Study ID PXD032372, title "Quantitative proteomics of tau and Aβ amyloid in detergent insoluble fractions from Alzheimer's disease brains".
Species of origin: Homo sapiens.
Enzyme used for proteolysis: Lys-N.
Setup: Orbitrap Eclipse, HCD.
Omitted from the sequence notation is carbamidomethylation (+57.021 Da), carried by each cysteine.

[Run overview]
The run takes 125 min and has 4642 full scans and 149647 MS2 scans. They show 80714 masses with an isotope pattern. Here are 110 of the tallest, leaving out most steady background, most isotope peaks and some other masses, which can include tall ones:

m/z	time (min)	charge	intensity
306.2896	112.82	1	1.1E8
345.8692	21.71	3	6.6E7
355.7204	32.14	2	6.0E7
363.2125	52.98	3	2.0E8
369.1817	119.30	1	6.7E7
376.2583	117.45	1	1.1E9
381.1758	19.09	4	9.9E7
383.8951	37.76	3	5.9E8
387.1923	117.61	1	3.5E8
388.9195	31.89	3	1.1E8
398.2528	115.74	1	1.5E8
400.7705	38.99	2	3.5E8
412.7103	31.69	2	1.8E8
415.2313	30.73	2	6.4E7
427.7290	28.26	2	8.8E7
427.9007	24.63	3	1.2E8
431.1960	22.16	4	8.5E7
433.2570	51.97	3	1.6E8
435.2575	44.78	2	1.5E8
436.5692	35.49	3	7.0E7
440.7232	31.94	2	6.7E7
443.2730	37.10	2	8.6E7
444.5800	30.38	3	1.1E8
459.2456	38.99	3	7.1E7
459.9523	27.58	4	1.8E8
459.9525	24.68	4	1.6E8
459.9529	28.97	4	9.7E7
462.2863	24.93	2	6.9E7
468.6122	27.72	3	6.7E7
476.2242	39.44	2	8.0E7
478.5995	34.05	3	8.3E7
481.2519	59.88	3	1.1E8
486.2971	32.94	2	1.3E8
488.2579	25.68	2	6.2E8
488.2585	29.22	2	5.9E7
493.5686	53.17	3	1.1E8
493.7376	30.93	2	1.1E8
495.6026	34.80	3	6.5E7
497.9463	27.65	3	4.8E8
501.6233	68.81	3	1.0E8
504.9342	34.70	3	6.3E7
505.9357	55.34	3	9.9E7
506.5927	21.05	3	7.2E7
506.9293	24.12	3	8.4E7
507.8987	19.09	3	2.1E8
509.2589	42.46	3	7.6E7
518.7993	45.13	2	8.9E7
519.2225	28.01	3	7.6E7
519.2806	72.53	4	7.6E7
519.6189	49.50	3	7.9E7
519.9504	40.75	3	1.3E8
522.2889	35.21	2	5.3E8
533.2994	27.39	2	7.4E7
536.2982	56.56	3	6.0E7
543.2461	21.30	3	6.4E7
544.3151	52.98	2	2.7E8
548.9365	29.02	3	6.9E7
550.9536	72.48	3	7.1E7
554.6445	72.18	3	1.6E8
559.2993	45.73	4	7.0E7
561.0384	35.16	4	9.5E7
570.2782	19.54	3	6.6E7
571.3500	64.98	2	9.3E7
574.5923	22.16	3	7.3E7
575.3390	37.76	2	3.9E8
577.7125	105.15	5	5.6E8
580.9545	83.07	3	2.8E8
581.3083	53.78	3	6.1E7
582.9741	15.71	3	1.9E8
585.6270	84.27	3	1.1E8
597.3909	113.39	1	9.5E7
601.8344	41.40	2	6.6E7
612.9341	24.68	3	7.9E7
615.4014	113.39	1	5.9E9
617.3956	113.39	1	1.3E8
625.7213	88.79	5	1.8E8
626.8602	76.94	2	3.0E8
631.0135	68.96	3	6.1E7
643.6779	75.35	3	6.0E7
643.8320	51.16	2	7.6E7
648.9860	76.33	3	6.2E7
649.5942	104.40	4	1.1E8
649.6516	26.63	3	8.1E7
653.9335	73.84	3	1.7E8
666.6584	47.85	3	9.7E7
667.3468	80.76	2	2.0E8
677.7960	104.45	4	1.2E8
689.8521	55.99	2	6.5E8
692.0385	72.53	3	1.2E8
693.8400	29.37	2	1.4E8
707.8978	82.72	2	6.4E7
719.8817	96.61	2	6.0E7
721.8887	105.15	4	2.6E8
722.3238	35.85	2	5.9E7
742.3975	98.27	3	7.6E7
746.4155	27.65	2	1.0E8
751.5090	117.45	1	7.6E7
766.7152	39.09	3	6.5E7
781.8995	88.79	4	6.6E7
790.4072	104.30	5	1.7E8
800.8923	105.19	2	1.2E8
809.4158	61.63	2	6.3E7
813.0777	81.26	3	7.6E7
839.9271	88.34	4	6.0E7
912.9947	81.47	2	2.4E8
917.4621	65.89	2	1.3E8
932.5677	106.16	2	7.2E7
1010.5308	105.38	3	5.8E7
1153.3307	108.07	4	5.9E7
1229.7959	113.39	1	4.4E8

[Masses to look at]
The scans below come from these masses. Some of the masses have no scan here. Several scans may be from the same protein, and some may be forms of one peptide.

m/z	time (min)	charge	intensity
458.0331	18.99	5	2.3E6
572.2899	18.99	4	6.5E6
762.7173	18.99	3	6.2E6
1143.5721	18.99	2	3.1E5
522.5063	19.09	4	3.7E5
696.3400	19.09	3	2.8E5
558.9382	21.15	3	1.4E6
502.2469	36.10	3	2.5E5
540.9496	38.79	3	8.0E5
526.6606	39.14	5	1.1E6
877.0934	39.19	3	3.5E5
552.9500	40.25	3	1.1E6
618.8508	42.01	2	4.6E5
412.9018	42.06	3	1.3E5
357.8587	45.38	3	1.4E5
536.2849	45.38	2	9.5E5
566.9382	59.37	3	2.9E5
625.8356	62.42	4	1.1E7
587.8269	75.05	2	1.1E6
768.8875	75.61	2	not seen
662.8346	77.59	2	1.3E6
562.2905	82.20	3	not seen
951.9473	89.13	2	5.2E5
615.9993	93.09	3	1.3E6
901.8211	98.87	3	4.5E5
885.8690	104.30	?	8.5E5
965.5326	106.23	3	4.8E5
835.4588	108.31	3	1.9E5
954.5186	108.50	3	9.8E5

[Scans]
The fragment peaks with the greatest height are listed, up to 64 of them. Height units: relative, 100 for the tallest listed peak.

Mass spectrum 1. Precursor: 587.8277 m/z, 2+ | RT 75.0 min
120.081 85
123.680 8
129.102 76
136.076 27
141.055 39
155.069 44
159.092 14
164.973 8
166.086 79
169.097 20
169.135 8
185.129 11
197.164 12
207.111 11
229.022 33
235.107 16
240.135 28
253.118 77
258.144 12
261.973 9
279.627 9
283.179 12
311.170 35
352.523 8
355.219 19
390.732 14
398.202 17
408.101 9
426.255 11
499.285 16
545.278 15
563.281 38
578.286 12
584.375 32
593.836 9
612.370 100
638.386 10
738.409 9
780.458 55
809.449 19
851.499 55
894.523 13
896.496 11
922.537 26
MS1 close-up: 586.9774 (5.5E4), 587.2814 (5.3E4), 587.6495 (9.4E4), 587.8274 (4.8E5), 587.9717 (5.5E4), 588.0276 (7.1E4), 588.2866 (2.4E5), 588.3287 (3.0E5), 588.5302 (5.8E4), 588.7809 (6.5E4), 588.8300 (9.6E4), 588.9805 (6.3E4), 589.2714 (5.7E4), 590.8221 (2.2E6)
Suggested sequence: KEALGIPAAASF (99%)
From: Bifunctional purine biosynthesis protein ATIC (ATIC, P31939)
Interpreted peaks: 120.081 = F immonium, 166.086 = y1, 169.097 = internal-PA, 185.129 = internal-AL, 235.107 = y2-H2O, 240.135 = b2-H2O, 253.118 = y2, 258.144 = b2, 311.170 = b3-H2O, 355.219 = b7++, 390.732 = b8++, 398.202 = internal-PAAAS, 426.255 = b9++, 499.285 = b5, 545.278 = y6-H2O, 563.281 = y6, 584.375 = a6, 612.370 = b6, 780.458 = b8, 851.499 = b9, 922.537 = b10

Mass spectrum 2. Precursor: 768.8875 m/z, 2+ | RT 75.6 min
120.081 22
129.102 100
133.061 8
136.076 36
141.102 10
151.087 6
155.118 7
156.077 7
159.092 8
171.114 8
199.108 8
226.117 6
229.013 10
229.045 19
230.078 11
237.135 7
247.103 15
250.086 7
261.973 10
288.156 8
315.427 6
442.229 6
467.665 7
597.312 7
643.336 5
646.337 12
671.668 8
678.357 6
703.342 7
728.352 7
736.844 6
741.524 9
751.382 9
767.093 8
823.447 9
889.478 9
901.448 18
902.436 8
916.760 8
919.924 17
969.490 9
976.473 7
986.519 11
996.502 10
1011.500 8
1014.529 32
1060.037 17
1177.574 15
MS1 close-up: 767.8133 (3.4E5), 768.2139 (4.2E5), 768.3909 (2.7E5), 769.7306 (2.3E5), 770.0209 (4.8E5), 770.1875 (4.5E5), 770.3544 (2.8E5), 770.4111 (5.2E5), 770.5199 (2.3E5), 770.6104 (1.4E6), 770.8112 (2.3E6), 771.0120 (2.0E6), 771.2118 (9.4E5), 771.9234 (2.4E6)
Suggested sequence: KGTEPPFSGIYLNN (90%)
From: Methionine-R-sulfoxide reductase B2, mitochondrial (MSRB2, Q9Y3D2)
Interpreted peaks: 120.081 = F immonium, 133.061 = y1, 136.076 = Y immonium, 230.078 = y2-NH3, 247.103 = y2, 901.448 = b9, 996.502 = b10-H2O, 1014.529 = b10, 1177.574 = b11

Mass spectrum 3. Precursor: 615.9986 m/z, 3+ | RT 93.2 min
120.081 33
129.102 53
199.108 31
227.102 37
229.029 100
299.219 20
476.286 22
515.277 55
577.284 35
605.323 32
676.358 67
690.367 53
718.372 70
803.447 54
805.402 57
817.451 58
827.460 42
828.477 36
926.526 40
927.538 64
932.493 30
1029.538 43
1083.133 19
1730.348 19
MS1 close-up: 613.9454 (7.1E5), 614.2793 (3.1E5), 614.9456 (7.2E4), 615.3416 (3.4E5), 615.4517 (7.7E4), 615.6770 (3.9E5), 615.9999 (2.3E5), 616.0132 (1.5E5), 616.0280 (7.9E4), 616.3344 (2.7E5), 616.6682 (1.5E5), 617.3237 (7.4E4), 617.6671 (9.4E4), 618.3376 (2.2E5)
Suggested sequence: KALFEEVPELLTEAEK (90%)
From: Bifunctional purine biosynthesis protein ATIC (ATIC, P31939)
Interpreted peaks: 120.081 = F immonium, 129.102 = y1-H2O, 199.108 = internal-PE-CO, 227.102 = internal-PE, 515.277 = y9++, 577.284 = y5, 690.367 = y6, 718.372 = b6, 803.447 = y7, 817.451 = b7, 932.493 = y8, 1029.538 = y9
Likely also present: KSLQALGEVIEAELRST (3+), giving 476.286 = y4, 605.323 = y5, 676.358 = y6, 805.402 = y7, 827.460 = b8, 926.526 = b9

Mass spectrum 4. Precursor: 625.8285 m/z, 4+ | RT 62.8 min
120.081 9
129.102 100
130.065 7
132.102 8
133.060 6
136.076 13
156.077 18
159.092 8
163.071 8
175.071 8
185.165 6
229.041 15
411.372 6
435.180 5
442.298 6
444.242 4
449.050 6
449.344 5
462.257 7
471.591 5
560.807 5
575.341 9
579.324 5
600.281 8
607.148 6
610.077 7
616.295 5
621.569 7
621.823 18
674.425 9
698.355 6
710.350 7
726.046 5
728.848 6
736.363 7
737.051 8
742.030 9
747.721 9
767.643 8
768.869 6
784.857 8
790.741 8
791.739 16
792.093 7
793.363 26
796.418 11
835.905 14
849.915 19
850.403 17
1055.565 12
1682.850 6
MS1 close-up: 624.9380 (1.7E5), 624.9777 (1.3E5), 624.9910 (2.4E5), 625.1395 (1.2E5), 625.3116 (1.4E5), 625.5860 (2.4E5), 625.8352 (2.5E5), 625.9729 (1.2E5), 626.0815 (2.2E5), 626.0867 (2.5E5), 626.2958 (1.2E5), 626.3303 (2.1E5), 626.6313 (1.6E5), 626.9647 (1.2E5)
Suggested sequence: no peptide assigned

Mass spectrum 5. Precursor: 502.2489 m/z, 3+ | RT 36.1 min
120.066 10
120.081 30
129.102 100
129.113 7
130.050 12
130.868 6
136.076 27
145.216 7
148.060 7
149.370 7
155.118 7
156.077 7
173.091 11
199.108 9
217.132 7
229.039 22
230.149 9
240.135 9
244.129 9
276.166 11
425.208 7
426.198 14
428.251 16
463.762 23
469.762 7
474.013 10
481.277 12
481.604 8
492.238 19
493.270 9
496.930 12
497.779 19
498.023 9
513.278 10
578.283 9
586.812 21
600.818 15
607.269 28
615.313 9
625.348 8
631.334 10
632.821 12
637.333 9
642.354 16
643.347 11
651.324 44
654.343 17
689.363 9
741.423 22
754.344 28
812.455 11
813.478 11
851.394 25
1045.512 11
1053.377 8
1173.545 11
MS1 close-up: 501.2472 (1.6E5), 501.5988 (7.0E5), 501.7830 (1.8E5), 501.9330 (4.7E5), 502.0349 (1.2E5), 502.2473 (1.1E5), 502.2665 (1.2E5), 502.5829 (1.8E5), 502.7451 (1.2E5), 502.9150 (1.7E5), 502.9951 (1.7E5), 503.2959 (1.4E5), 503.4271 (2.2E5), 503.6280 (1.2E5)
Suggested sequence: KTPTPEPFDSETR (99%)
From: Nuclear receptor-binding protein 2 (NRBP2, Q9NSY0)
Interpreted peaks: 120.081 = F immonium, 129.113 = R immonium, 230.149 = b2, 276.166 = y2, 426.198 = y7++, 428.251 = b4, 492.238 = y4, 607.269 = y5, 654.343 = b6, 754.344 = y6, 851.394 = y7

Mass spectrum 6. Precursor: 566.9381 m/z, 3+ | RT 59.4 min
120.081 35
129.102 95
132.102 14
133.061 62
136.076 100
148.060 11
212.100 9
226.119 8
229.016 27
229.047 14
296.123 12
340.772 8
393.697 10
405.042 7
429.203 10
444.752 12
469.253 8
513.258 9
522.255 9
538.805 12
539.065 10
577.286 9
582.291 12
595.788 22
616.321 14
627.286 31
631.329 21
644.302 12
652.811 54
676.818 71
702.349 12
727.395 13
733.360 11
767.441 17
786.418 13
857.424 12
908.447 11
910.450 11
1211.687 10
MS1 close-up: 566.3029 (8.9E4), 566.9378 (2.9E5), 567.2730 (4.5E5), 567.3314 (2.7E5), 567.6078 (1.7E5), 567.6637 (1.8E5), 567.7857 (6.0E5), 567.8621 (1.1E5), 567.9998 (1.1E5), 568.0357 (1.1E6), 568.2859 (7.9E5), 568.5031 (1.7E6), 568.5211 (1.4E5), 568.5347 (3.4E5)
Suggested sequence: KLDHHPEWFNVYN (99%)
From: Pterin-4-alpha-carbinolamine dehydratase (PCBD1, P61457)
Interpreted peaks: 120.081 = F immonium, 133.061 = y1, 136.076 = Y immonium, 296.123 = y2, 522.255 = b8++, 595.788 = b9++, 631.329 = b5, 644.302 = b10-NH3++, 652.811 = b10++, 702.349 = b11++, 857.424 = b7

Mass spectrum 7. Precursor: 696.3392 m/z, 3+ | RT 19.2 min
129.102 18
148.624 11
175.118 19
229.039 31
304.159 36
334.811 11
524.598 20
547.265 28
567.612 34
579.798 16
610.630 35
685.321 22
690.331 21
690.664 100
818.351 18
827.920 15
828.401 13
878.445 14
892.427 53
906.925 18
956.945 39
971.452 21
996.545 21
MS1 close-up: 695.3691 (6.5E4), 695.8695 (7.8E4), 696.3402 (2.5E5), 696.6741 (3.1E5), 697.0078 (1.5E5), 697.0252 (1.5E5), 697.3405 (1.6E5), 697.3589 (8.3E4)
Suggested sequence: KEEERQEALRQQEEER (90%)
From: Complexin-2 (CPLX2, Q6PUV4)
Interpreted peaks: 175.118 = y1, 304.159 = y2, 567.612 = y13+++, 579.798 = y9++, 610.630 = y14+++, 690.331 = precursor-H2O+++, 690.664 = precursor-NH3+++, 818.351 = y6, 827.920 = b13++, 892.427 = b14++, 906.925 = y14-NH3++, 956.945 = b15++, 971.452 = y15-NH3++

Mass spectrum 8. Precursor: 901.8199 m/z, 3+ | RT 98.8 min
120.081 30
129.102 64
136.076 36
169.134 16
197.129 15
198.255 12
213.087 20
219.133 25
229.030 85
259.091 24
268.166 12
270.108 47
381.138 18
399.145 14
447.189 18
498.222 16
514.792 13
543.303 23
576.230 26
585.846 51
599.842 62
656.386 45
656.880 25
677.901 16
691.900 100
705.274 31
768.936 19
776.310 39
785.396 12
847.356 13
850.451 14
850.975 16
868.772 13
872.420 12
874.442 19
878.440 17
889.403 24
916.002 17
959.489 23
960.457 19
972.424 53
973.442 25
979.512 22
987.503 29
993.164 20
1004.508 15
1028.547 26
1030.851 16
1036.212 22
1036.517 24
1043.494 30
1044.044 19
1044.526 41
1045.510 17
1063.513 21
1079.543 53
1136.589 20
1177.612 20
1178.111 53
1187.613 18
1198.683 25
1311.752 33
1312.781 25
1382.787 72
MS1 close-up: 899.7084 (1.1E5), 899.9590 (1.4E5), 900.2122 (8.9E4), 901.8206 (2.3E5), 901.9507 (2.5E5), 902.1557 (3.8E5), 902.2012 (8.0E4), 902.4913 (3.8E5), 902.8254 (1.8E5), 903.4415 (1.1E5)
Suggested sequence: KIISREVSDGIIAPGYEEEALTILS (90%)
From: Bifunctional purine biosynthesis protein ATIC (ATIC, P31939)
Interpreted peaks: 136.076 = Y immonium, 169.134 = b3-H2O++, 219.133 = y2, 447.189 = internal-PGYE, 514.792 = b9++, 543.303 = b10++, 576.230 = internal-PGYEE, 599.842 = b11++, 656.386 = b12++, 691.900 = b13++, 705.274 = internal-PGYEEE, 768.936 = b15++, 979.512 = b18++, 1004.508 = y9, 1044.044 = b19++, 1079.543 = b20++, 1177.612 = b22-H2O++, 1178.111 = b22-NH3++, 1198.683 = b11, 1311.752 = b12, 1382.787 = b13

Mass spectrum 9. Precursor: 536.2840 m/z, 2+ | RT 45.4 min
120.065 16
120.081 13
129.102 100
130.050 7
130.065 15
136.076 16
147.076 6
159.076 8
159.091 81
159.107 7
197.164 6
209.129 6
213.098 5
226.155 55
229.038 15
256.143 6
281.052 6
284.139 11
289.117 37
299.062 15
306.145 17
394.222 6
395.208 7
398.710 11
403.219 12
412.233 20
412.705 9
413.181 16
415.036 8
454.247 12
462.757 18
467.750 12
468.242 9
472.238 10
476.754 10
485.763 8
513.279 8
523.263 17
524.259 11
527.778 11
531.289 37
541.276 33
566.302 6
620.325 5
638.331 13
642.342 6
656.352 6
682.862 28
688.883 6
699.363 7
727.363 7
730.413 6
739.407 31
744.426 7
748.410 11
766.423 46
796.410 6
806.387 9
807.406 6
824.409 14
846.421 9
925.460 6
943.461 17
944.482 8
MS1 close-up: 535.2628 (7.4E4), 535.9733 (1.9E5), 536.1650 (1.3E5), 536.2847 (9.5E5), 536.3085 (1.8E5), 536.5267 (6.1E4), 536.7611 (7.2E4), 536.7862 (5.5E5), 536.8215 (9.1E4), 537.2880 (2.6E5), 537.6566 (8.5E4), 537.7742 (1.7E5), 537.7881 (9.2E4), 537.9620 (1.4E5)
Suggested sequence: KPWEPKWT (99%)
From: ATP synthase F(0) complex subunit 8 (MT-ATP8, P03928)
Interpreted peaks: 120.065 = y1, 159.091 = W immonium, 209.129 = b2-NH3, 226.155 = b2, 256.143 = internal-PW-CO, 284.139 = internal-PW, 306.145 = y2, 394.222 = b3-H2O, 395.208 = b3-NH3, 412.233 = b3, 413.181 = internal-PWE, 467.750 = b7-H2O++, 468.242 = b7-NH3++, 472.238 = y7++, 476.754 = b7++, 513.279 = y4-H2O, 523.263 = b4-H2O, 531.289 = y4, 541.276 = b4, 638.331 = b5, 748.410 = b6-H2O, 766.423 = b6, 824.409 = internal-PWEPKW, 846.421 = y6, 925.460 = y7-H2O, 943.461 = y7

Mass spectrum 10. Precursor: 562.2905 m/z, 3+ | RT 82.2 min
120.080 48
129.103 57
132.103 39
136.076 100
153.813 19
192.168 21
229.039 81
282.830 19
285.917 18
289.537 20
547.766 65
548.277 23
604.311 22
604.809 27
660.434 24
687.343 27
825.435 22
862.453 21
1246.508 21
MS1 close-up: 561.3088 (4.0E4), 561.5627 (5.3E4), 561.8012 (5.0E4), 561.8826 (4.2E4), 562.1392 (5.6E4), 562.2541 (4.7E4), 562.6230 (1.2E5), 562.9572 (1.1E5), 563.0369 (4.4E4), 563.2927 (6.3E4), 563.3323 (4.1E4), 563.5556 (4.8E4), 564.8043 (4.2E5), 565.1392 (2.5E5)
Suggested sequence: no reliable match

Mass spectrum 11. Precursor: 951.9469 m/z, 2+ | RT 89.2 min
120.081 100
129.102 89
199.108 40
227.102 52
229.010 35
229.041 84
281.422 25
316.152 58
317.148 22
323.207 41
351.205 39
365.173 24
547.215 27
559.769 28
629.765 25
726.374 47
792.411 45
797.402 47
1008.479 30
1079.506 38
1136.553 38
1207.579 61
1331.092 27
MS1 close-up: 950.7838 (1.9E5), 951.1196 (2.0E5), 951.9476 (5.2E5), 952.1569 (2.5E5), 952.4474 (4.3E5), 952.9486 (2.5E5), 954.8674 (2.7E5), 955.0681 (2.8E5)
Suggested sequence: KVGSFCLSEAGAGSDSFAL (90%)
From: Short/branched chain specific acyl-CoA dehydrogenase, mitochondrial (ACADSB, P45954)
Interpreted peaks: 120.081 = F immonium, 559.769 = b11-H2O++, 792.411 = b7, 1008.479 = b9, 1079.506 = b10, 1136.553 = b11, 1207.579 = b12

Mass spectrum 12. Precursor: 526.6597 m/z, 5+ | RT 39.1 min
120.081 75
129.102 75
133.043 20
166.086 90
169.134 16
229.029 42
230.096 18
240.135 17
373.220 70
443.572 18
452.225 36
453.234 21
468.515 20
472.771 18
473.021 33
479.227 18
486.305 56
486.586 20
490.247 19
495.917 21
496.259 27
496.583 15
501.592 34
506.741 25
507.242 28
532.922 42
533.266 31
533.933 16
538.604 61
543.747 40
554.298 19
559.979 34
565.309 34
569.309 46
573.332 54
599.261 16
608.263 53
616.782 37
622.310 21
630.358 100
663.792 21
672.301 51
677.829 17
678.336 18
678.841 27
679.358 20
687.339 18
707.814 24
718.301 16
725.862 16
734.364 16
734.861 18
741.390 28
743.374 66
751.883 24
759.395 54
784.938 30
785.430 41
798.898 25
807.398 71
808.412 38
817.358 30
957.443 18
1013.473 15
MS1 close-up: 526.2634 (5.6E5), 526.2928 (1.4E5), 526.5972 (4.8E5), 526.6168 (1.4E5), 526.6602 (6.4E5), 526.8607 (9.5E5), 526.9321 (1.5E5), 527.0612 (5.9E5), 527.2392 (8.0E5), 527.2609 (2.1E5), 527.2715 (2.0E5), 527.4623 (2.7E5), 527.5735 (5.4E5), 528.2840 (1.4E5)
Suggested sequence: KEEKEAEEKAALEQPCEGSLTRP (90%)
From: Complexin-2 (CPLX2, Q6PUV4)
Interpreted peaks: 133.043 = C(cam) immonium, 240.135 = b2-H2O, 373.220 = y3, 486.305 = y4, 495.917 = b13+++, 538.604 = b14+++, 573.332 = y5, 622.310 = b11++, 630.358 = y6, 678.841 = b12++, 734.364 = b13-H2O++, 734.861 = b13-NH3++, 741.390 = y7-H2O, 743.374 = b13++, 759.395 = y7, 798.898 = b14-NH3++, 807.398 = b14++

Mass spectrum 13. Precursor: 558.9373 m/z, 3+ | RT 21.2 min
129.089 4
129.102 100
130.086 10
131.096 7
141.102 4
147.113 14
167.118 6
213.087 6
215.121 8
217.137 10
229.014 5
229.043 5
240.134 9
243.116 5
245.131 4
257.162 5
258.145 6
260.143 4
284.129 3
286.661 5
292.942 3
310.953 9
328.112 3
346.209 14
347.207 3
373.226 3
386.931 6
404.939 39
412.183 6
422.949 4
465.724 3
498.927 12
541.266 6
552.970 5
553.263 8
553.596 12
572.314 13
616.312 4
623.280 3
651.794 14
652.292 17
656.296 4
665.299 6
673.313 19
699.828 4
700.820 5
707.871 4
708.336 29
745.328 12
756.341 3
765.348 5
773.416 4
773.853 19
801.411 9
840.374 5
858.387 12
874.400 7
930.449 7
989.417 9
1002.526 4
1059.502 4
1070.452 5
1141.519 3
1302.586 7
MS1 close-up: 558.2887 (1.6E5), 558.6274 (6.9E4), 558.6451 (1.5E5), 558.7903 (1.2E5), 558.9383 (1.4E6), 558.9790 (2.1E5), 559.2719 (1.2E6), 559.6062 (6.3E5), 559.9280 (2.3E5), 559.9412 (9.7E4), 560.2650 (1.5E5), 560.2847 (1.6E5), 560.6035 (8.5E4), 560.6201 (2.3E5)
Suggested sequence: KMLGGEEEKDPDAQK (99%)
From: Complexin-2 (CPLX2, Q6PUV4)
Interpreted peaks: 129.102 = y1-H2O, 130.086 = y1-NH3, 147.113 = y1, 243.116 = b2-NH3, 257.162 = y2-H2O, 258.145 = y2-NH3, 260.143 = b2, 328.112 = internal-DPD, 346.209 = y3, 373.226 = b3, 412.183 = internal-PDAQ, 465.724 = y8++, 541.266 = y5-NH3, 553.263 = precursor-NH3+++, 553.596 = precursor-NH3+++ M+1, 616.312 = b6, 623.280 = y11++, 651.794 = y12++, 652.292 = y12++ M+1, 656.296 = y6-NH3, 665.299 = b12++, 673.313 = y6, 699.828 = y13-NH3++, 700.820 = b13++, 708.336 = y13++, 756.341 = b14-NH3++, 765.348 = y14-NH3++, 773.853 = y14++, 801.411 = y7, 874.400 = b8, 930.449 = y8, 1059.502 = y9, 1302.586 = y12

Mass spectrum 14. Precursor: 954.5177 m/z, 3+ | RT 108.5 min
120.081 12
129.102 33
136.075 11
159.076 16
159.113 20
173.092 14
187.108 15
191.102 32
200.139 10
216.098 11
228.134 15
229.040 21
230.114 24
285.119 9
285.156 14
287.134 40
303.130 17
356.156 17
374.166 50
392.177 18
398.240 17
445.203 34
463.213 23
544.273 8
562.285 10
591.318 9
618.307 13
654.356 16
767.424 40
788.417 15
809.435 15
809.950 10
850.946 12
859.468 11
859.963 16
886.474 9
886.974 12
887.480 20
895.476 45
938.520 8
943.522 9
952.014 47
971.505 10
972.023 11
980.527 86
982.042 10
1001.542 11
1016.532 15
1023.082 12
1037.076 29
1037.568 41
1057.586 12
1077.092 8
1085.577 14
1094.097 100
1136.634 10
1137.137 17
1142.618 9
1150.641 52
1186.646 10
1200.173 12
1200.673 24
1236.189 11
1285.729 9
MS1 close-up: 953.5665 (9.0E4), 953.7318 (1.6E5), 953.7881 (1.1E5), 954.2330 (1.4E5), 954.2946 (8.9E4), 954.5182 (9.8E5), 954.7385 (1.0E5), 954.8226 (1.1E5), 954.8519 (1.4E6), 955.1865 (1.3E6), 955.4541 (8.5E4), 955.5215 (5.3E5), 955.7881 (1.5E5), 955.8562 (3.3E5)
Suggested sequence: SVSDKTGLVEFARNLTALGLNLVASGGTA (99%)
From: Bifunctional purine biosynthesis protein ATIC (ATIC, P31939)
Interpreted peaks: 120.081 = F immonium, 159.076 = internal-TG, 159.113 = a2, 173.092 = y2-H2O, 187.108 = b2, 191.102 = y2, 200.139 = internal-NL-CO, 216.098 = internal-ASG, 228.134 = internal-NL, 230.114 = y3-H2O, 285.156 = internal-GLN, 287.134 = y4-H2O, 303.130 = internal-SGGT, 374.166 = y5-H2O, 392.177 = y5, 398.240 = internal-LGLN, 445.203 = y6-H2O, 463.213 = y6, 544.273 = y7-H2O, 562.285 = y7, 618.307 = b6, 788.417 = b8, 809.435 = b15++, 850.946 = b16-H2O++, 859.963 = b16++, 886.474 = b17-H2O++, 886.974 = b17-NH3++, 887.480 = b9, 895.476 = b17++, 943.522 = b18-NH3++, 952.014 = b18++, 971.505 = b19-H2O++, 972.023 = b19-NH3++, 980.527 = b19++, 1016.532 = b10, 1037.076 = b20++, 1037.568 = y21++, 1085.577 = b21-NH3++, 1094.097 = b21++, 1150.641 = b22++, 1200.173 = b23++, 1200.673 = b23++ M+1

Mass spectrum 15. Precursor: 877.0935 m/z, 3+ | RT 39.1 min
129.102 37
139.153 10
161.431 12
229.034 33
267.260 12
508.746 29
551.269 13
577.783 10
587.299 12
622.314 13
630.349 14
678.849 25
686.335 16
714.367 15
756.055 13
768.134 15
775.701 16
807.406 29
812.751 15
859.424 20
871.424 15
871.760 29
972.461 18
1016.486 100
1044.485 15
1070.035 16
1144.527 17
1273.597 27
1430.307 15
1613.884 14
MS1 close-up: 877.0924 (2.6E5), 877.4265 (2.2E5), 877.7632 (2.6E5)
The same neutral mass as scan 12, in a different charge state and at about the same time. Shared peaks include that scan's b11++, b12++, b14++ and y6.
Suggested sequence: KEEKEAEEKAALEQPCEGSLTRP (90%)
From: Complexin-2 (CPLX2, Q6PUV4)
Interpreted peaks: 508.746 = y9++, 551.269 = b9++, 577.783 = b10-H2O++, 622.314 = b11++, 630.349 = y6, 678.849 = b12++, 807.406 = b14++, 871.424 = precursor-NH3+++, 871.760 = precursor-NH3+++ M+1, 1016.486 = y9, 1144.527 = y10, 1273.597 = y11

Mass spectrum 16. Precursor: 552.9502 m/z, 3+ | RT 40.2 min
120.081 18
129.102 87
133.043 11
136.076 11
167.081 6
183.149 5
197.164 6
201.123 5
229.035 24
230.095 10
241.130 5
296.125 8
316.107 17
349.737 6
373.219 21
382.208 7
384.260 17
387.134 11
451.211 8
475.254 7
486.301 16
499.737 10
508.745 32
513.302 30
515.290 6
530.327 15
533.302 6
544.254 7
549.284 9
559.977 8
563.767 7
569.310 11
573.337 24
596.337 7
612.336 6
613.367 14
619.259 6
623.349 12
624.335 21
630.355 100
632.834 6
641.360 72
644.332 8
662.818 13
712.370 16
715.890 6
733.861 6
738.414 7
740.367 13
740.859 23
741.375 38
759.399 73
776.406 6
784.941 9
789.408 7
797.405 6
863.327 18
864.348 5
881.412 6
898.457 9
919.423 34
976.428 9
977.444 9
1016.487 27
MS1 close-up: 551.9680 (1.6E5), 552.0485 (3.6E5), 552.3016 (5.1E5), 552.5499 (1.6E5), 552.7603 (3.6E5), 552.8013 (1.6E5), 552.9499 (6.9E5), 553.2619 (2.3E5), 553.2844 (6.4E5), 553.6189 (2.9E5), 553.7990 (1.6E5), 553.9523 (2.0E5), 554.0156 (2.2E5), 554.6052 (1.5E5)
Compared with scan 15, the neutral mass is about 972.43 Da lighter. The peaks in common include that scan's y6, y9 and y9++.
Suggested sequence: KAALEQPCEGSLTRP (99%)
From: Complexin-2 (CPLX2, Q6PUV4)
Interpreted peaks: 133.043 = C(cam) immonium, 201.123 = internal-SL, 373.219 = y3, 384.260 = b4, 387.134 = internal-PCE, 451.211 = y8-H2O++, 486.301 = y4, 499.737 = y9-H2O++, 508.745 = y9++, 513.302 = b5, 563.767 = y10-H2O++, 573.337 = y5, 613.367 = a6, 623.349 = b6-H2O, 624.335 = b6-NH3, 630.355 = y6, 641.360 = b6, 738.414 = b7, 759.399 = y7, 881.412 = b8-NH3, 919.423 = y8, 1016.487 = y9

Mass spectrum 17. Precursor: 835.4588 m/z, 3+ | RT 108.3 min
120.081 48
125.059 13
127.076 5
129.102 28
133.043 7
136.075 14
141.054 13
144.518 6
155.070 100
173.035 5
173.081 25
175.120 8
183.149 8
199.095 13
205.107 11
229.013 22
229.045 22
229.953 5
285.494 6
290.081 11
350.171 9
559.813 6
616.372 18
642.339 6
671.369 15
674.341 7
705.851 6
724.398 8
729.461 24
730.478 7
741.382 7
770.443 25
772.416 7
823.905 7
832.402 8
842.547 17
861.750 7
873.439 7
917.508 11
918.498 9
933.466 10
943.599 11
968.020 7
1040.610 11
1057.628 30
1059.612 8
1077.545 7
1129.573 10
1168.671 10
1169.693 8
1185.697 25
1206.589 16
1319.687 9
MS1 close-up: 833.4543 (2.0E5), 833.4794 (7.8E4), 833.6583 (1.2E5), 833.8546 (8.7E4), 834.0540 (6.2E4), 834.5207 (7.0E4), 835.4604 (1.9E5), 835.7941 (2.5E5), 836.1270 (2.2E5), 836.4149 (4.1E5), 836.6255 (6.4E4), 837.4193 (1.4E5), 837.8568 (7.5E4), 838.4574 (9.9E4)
Suggested sequence: KVDASVAVFCEIQNTLINTLIR (99%)
From: Short/branched chain specific acyl-CoA dehydrogenase, mitochondrial (ACADSB, P45954)
Interpreted peaks: 120.081 = F immonium, 133.043 = C(cam) immonium, 175.120 = y1, 616.372 = y5, 671.369 = b7, 729.461 = y6, 770.443 = b8, 842.547 = y7, 917.508 = b9, 943.599 = y8, 1040.610 = y9-NH3, 1057.628 = y9, 1077.545 = b10, 1168.671 = y10-NH3, 1185.697 = y10, 1206.589 = b11, 1319.687 = b12

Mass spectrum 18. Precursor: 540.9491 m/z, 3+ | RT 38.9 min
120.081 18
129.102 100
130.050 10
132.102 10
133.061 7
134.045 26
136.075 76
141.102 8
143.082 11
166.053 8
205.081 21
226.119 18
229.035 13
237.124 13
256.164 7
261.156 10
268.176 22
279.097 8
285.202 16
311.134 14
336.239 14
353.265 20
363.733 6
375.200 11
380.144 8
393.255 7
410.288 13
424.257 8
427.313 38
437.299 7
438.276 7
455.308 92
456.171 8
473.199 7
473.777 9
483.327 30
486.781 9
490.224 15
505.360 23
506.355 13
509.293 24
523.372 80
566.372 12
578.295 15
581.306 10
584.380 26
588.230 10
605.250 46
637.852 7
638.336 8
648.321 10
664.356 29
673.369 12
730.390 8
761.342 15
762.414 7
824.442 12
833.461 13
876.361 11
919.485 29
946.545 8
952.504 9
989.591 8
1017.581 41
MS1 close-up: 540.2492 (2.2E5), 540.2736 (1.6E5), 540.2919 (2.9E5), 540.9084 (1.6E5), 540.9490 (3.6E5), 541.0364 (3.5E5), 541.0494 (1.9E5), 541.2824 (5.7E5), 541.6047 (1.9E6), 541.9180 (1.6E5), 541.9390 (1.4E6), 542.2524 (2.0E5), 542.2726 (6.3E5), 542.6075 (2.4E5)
Suggested sequence: KRSGVAYIAAPSGSAAD (90%)
From: Bifunctional purine biosynthesis protein ATIC (ATIC, P31939)
Interpreted peaks: 134.045 = y1, 136.075 = Y immonium, 205.081 = y2, 256.164 = internal-IAA, 268.176 = b2-NH3, 285.202 = b2, 473.777 = b9++, 509.293 = b10++, 664.356 = b14-H2O++, 673.369 = b14++, 762.414 = b7, 946.545 = b9, 989.591 = a10, 1017.581 = b10

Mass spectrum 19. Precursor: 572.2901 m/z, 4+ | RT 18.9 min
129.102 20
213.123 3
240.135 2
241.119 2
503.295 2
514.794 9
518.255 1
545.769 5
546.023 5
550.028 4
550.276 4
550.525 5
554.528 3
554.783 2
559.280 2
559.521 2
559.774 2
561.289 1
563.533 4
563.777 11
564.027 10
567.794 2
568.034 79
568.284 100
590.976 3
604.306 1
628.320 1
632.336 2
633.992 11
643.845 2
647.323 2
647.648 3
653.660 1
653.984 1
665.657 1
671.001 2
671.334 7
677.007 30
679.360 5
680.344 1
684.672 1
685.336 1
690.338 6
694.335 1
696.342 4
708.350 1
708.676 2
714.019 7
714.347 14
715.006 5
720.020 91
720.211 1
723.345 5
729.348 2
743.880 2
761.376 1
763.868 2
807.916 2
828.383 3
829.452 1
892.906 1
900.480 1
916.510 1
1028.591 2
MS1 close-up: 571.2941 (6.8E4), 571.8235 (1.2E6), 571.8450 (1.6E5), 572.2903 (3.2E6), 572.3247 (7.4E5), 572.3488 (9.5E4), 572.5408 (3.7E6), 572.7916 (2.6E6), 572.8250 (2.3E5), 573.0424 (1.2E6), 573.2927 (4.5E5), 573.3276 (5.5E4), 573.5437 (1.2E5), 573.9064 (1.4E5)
Against scan 7, the neutral mass is about 199.14 Da heavier. Shifted by that mass, divided by the ion's charge: that scan's y2 to 503.295 (y4 here), y9++ to 679.360 (y11++ here), y13+++ to 633.992 (y15+++ here), y14+++ to 677.007 (y16+++ here).
Suggested sequence: KEEERQEALRQQEEERKA (99%)
From: Complexin-2 (CPLX2, Q6PUV4)
Interpreted peaks: 240.135 = b2-H2O, 241.119 = b2-NH3, 503.295 = y4, 567.794 = precursor-H2O++++, 568.034 = precursor-NH3++++, 568.284 = precursor-NH3++++ M+1, 590.976 = y14+++, 632.336 = y5, 633.992 = y15+++, 643.845 = y10++, 677.007 = y16+++, 679.360 = y11++, 690.338 = b16+++, 720.020 = y17+++, 743.880 = y12++, 761.376 = y6, 807.916 = y13++

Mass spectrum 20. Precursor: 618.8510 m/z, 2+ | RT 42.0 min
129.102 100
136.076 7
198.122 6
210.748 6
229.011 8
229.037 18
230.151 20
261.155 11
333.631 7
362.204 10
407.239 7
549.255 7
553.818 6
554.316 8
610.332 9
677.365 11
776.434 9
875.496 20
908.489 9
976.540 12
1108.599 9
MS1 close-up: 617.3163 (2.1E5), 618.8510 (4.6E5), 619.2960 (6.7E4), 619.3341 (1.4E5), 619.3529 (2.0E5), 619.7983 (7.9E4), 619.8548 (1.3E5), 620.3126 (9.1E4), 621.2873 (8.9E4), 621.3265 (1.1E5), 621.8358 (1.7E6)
Suggested sequence: KSLFSNVVTKN (99%)
From: Bifunctional purine biosynthesis protein ATIC (ATIC, P31939)
Interpreted peaks: 198.122 = b2-H2O, 261.155 = y2, 362.204 = y3, 610.332 = precursor-NH3++, 677.365 = b6, 776.434 = b7, 875.496 = b8, 908.489 = y8, 976.540 = b9, 1108.599 = y10

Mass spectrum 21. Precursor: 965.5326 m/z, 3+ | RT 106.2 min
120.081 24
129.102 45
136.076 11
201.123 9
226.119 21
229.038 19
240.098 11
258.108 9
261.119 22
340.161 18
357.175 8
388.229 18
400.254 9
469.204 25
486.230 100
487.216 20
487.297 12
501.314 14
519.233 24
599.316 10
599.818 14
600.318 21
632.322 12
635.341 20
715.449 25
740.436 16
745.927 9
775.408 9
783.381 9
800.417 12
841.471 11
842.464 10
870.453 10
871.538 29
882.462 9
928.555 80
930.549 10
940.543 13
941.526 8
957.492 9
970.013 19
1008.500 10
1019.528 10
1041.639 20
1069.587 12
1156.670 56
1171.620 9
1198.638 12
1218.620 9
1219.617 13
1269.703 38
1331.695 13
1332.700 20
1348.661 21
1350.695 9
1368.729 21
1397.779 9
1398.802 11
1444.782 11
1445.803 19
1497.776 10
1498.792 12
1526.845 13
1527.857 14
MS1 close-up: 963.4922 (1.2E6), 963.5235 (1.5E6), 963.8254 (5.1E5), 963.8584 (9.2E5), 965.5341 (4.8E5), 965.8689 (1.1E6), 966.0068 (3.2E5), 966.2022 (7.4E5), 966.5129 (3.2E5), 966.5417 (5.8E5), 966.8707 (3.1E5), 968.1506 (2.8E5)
Suggested sequence: KTVASPGVTVEEAVEQIDIGGVTLLRAAA (99%)
From: Bifunctional purine biosynthesis protein ATIC (ATIC, P31939)
Interpreted peaks: 357.175 = internal-VEQ, 388.229 = y4, 400.254 = b4, 487.297 = b5, 501.314 = y5, 599.818 = b12++, 635.341 = b13++, 715.449 = y7, 740.436 = b8, 841.471 = b9, 871.538 = y9, 928.555 = y10, 940.543 = b10, 1041.639 = y11, 1069.587 = b11, 1156.670 = y12, 1198.638 = b12, 1368.729 = b14, 1497.776 = b15, 1526.845 = y15, 1527.857 = y15 M+1

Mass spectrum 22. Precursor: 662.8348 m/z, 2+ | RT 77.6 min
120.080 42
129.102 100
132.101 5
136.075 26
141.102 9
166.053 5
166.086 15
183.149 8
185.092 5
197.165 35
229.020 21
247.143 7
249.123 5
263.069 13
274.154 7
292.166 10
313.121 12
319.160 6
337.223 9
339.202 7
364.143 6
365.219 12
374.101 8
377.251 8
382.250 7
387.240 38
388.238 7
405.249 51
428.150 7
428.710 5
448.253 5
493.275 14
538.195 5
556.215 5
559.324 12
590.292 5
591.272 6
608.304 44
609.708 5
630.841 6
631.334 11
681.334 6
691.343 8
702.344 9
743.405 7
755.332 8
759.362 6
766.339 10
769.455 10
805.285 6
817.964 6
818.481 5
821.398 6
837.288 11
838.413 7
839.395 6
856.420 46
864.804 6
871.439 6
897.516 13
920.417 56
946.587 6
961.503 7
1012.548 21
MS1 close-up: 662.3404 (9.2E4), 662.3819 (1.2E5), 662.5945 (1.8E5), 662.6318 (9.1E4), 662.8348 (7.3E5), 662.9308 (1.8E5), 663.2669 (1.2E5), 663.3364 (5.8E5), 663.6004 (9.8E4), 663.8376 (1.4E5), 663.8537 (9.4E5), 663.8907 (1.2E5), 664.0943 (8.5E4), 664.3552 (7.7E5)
Suggested sequence: KYLPGPLQDM[+15.9949]F (99%)
From: Complexin-2 (CPLX2, Q6PUV4)
Interpreted peaks: 120.080 = F immonium, 136.075 = Y immonium, 166.086 = y1, 249.123 = y2-CH4SO, 274.154 = b2-H2O, 292.166 = b2, 313.121 = y2, 339.202 = internal-PLQ, 365.219 = internal-LPGP, 377.251 = a3, 387.240 = b3-H2O, 405.249 = b3, 428.150 = y3, 493.275 = internal-PGPLQ, 538.195 = y4-H2O, 556.215 = y4, 559.324 = b5, 608.304 = internal-PGPLQD, 702.344 = y6-CH4SO, 759.362 = y7-CH4SO, 766.339 = y6, 769.455 = b7, 856.420 = y8-CH4SO, 897.516 = b8, 920.417 = y8, 1012.548 = b9

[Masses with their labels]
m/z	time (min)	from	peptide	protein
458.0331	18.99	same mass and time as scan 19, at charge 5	KEEERQEALRQQEEERKA	CPLX2
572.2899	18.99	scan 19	KEEERQEALRQQEEERKA	CPLX2
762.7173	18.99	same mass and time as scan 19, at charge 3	KEEERQEALRQQEEERKA	CPLX2
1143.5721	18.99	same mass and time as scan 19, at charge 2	KEEERQEALRQQEEERKA	CPLX2
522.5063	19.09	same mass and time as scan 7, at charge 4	KEEERQEALRQQEEER	CPLX2
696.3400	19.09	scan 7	KEEERQEALRQQEEER	CPLX2
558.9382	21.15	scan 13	KMLGGEEEKDPDAQK	CPLX2
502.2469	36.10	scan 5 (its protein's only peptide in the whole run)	KTPTPEPFDSETR	NRBP2 (rests on one peptide)
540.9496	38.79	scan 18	KRSGVAYIAAPSGSAAD	ATIC
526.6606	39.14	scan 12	KEEKEAEEKAALEQPCEGSLTRP	CPLX2
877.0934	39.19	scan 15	KEEKEAEEKAALEQPCEGSLTRP	CPLX2
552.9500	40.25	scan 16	KAALEQPCEGSLTRP	CPLX2
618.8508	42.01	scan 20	KSLFSNVVTKN	ATIC
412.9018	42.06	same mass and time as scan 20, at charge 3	KSLFSNVVTKN	ATIC
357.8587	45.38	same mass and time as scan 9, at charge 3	KPWEPKWT	MT-ATP8
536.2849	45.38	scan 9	KPWEPKWT	MT-ATP8
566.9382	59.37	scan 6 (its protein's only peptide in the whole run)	KLDHHPEWFNVYN	PCBD1 (rests on one peptide)
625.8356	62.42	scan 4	not assigned	-
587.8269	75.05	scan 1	KEALGIPAAASF	ATIC
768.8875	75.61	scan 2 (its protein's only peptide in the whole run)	KGTEPPFSGIYLNN	MSRB2 (rests on one peptide)
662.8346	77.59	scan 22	KYLPGPLQDM[+15.9949]F	CPLX2
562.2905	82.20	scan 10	not assigned	-
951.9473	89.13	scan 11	KVGSFCLSEAGAGSDSFAL	ACADSB
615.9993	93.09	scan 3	KALFEEVPELLTEAEK	ATIC
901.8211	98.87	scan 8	KIISREVSDGIIAPGYEEEALTILS	ATIC
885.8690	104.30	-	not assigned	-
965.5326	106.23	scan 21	KTVASPGVTVEEAVEQIDIGGVTLLRAAA	ATIC
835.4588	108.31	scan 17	KVDASVAVFCEIQNTLINTLIR	ACADSB
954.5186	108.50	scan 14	SVSDKTGLVEFARNLTALGLNLVASGGTA	ATIC

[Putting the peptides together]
- Scans 1, 3, 8, 14, 18, 20 and 21: 7 peptides of Bifunctional purine biosynthesis protein ATIC (ATIC, P31939). These scans cover residues 10-38, 108-136, 254-265, 331-355, 397-407, 509-524 and 552-568 of its 592 residues.
- Scans 7, 12, 13, 15, 16, 19 and 22: 6 peptides of Complexin-2 (CPLX2, Q6PUV4). These scans cover residues 18-50, 75-97 and 122-132 of its 134 residues.
- Scans 11 and 17: 2 peptides of Short/branched chain specific acyl-CoA dehydrogenase, mitochondrial (ACADSB, P45954). These scans cover residues 130-151 and 170-188 of its 432 residues.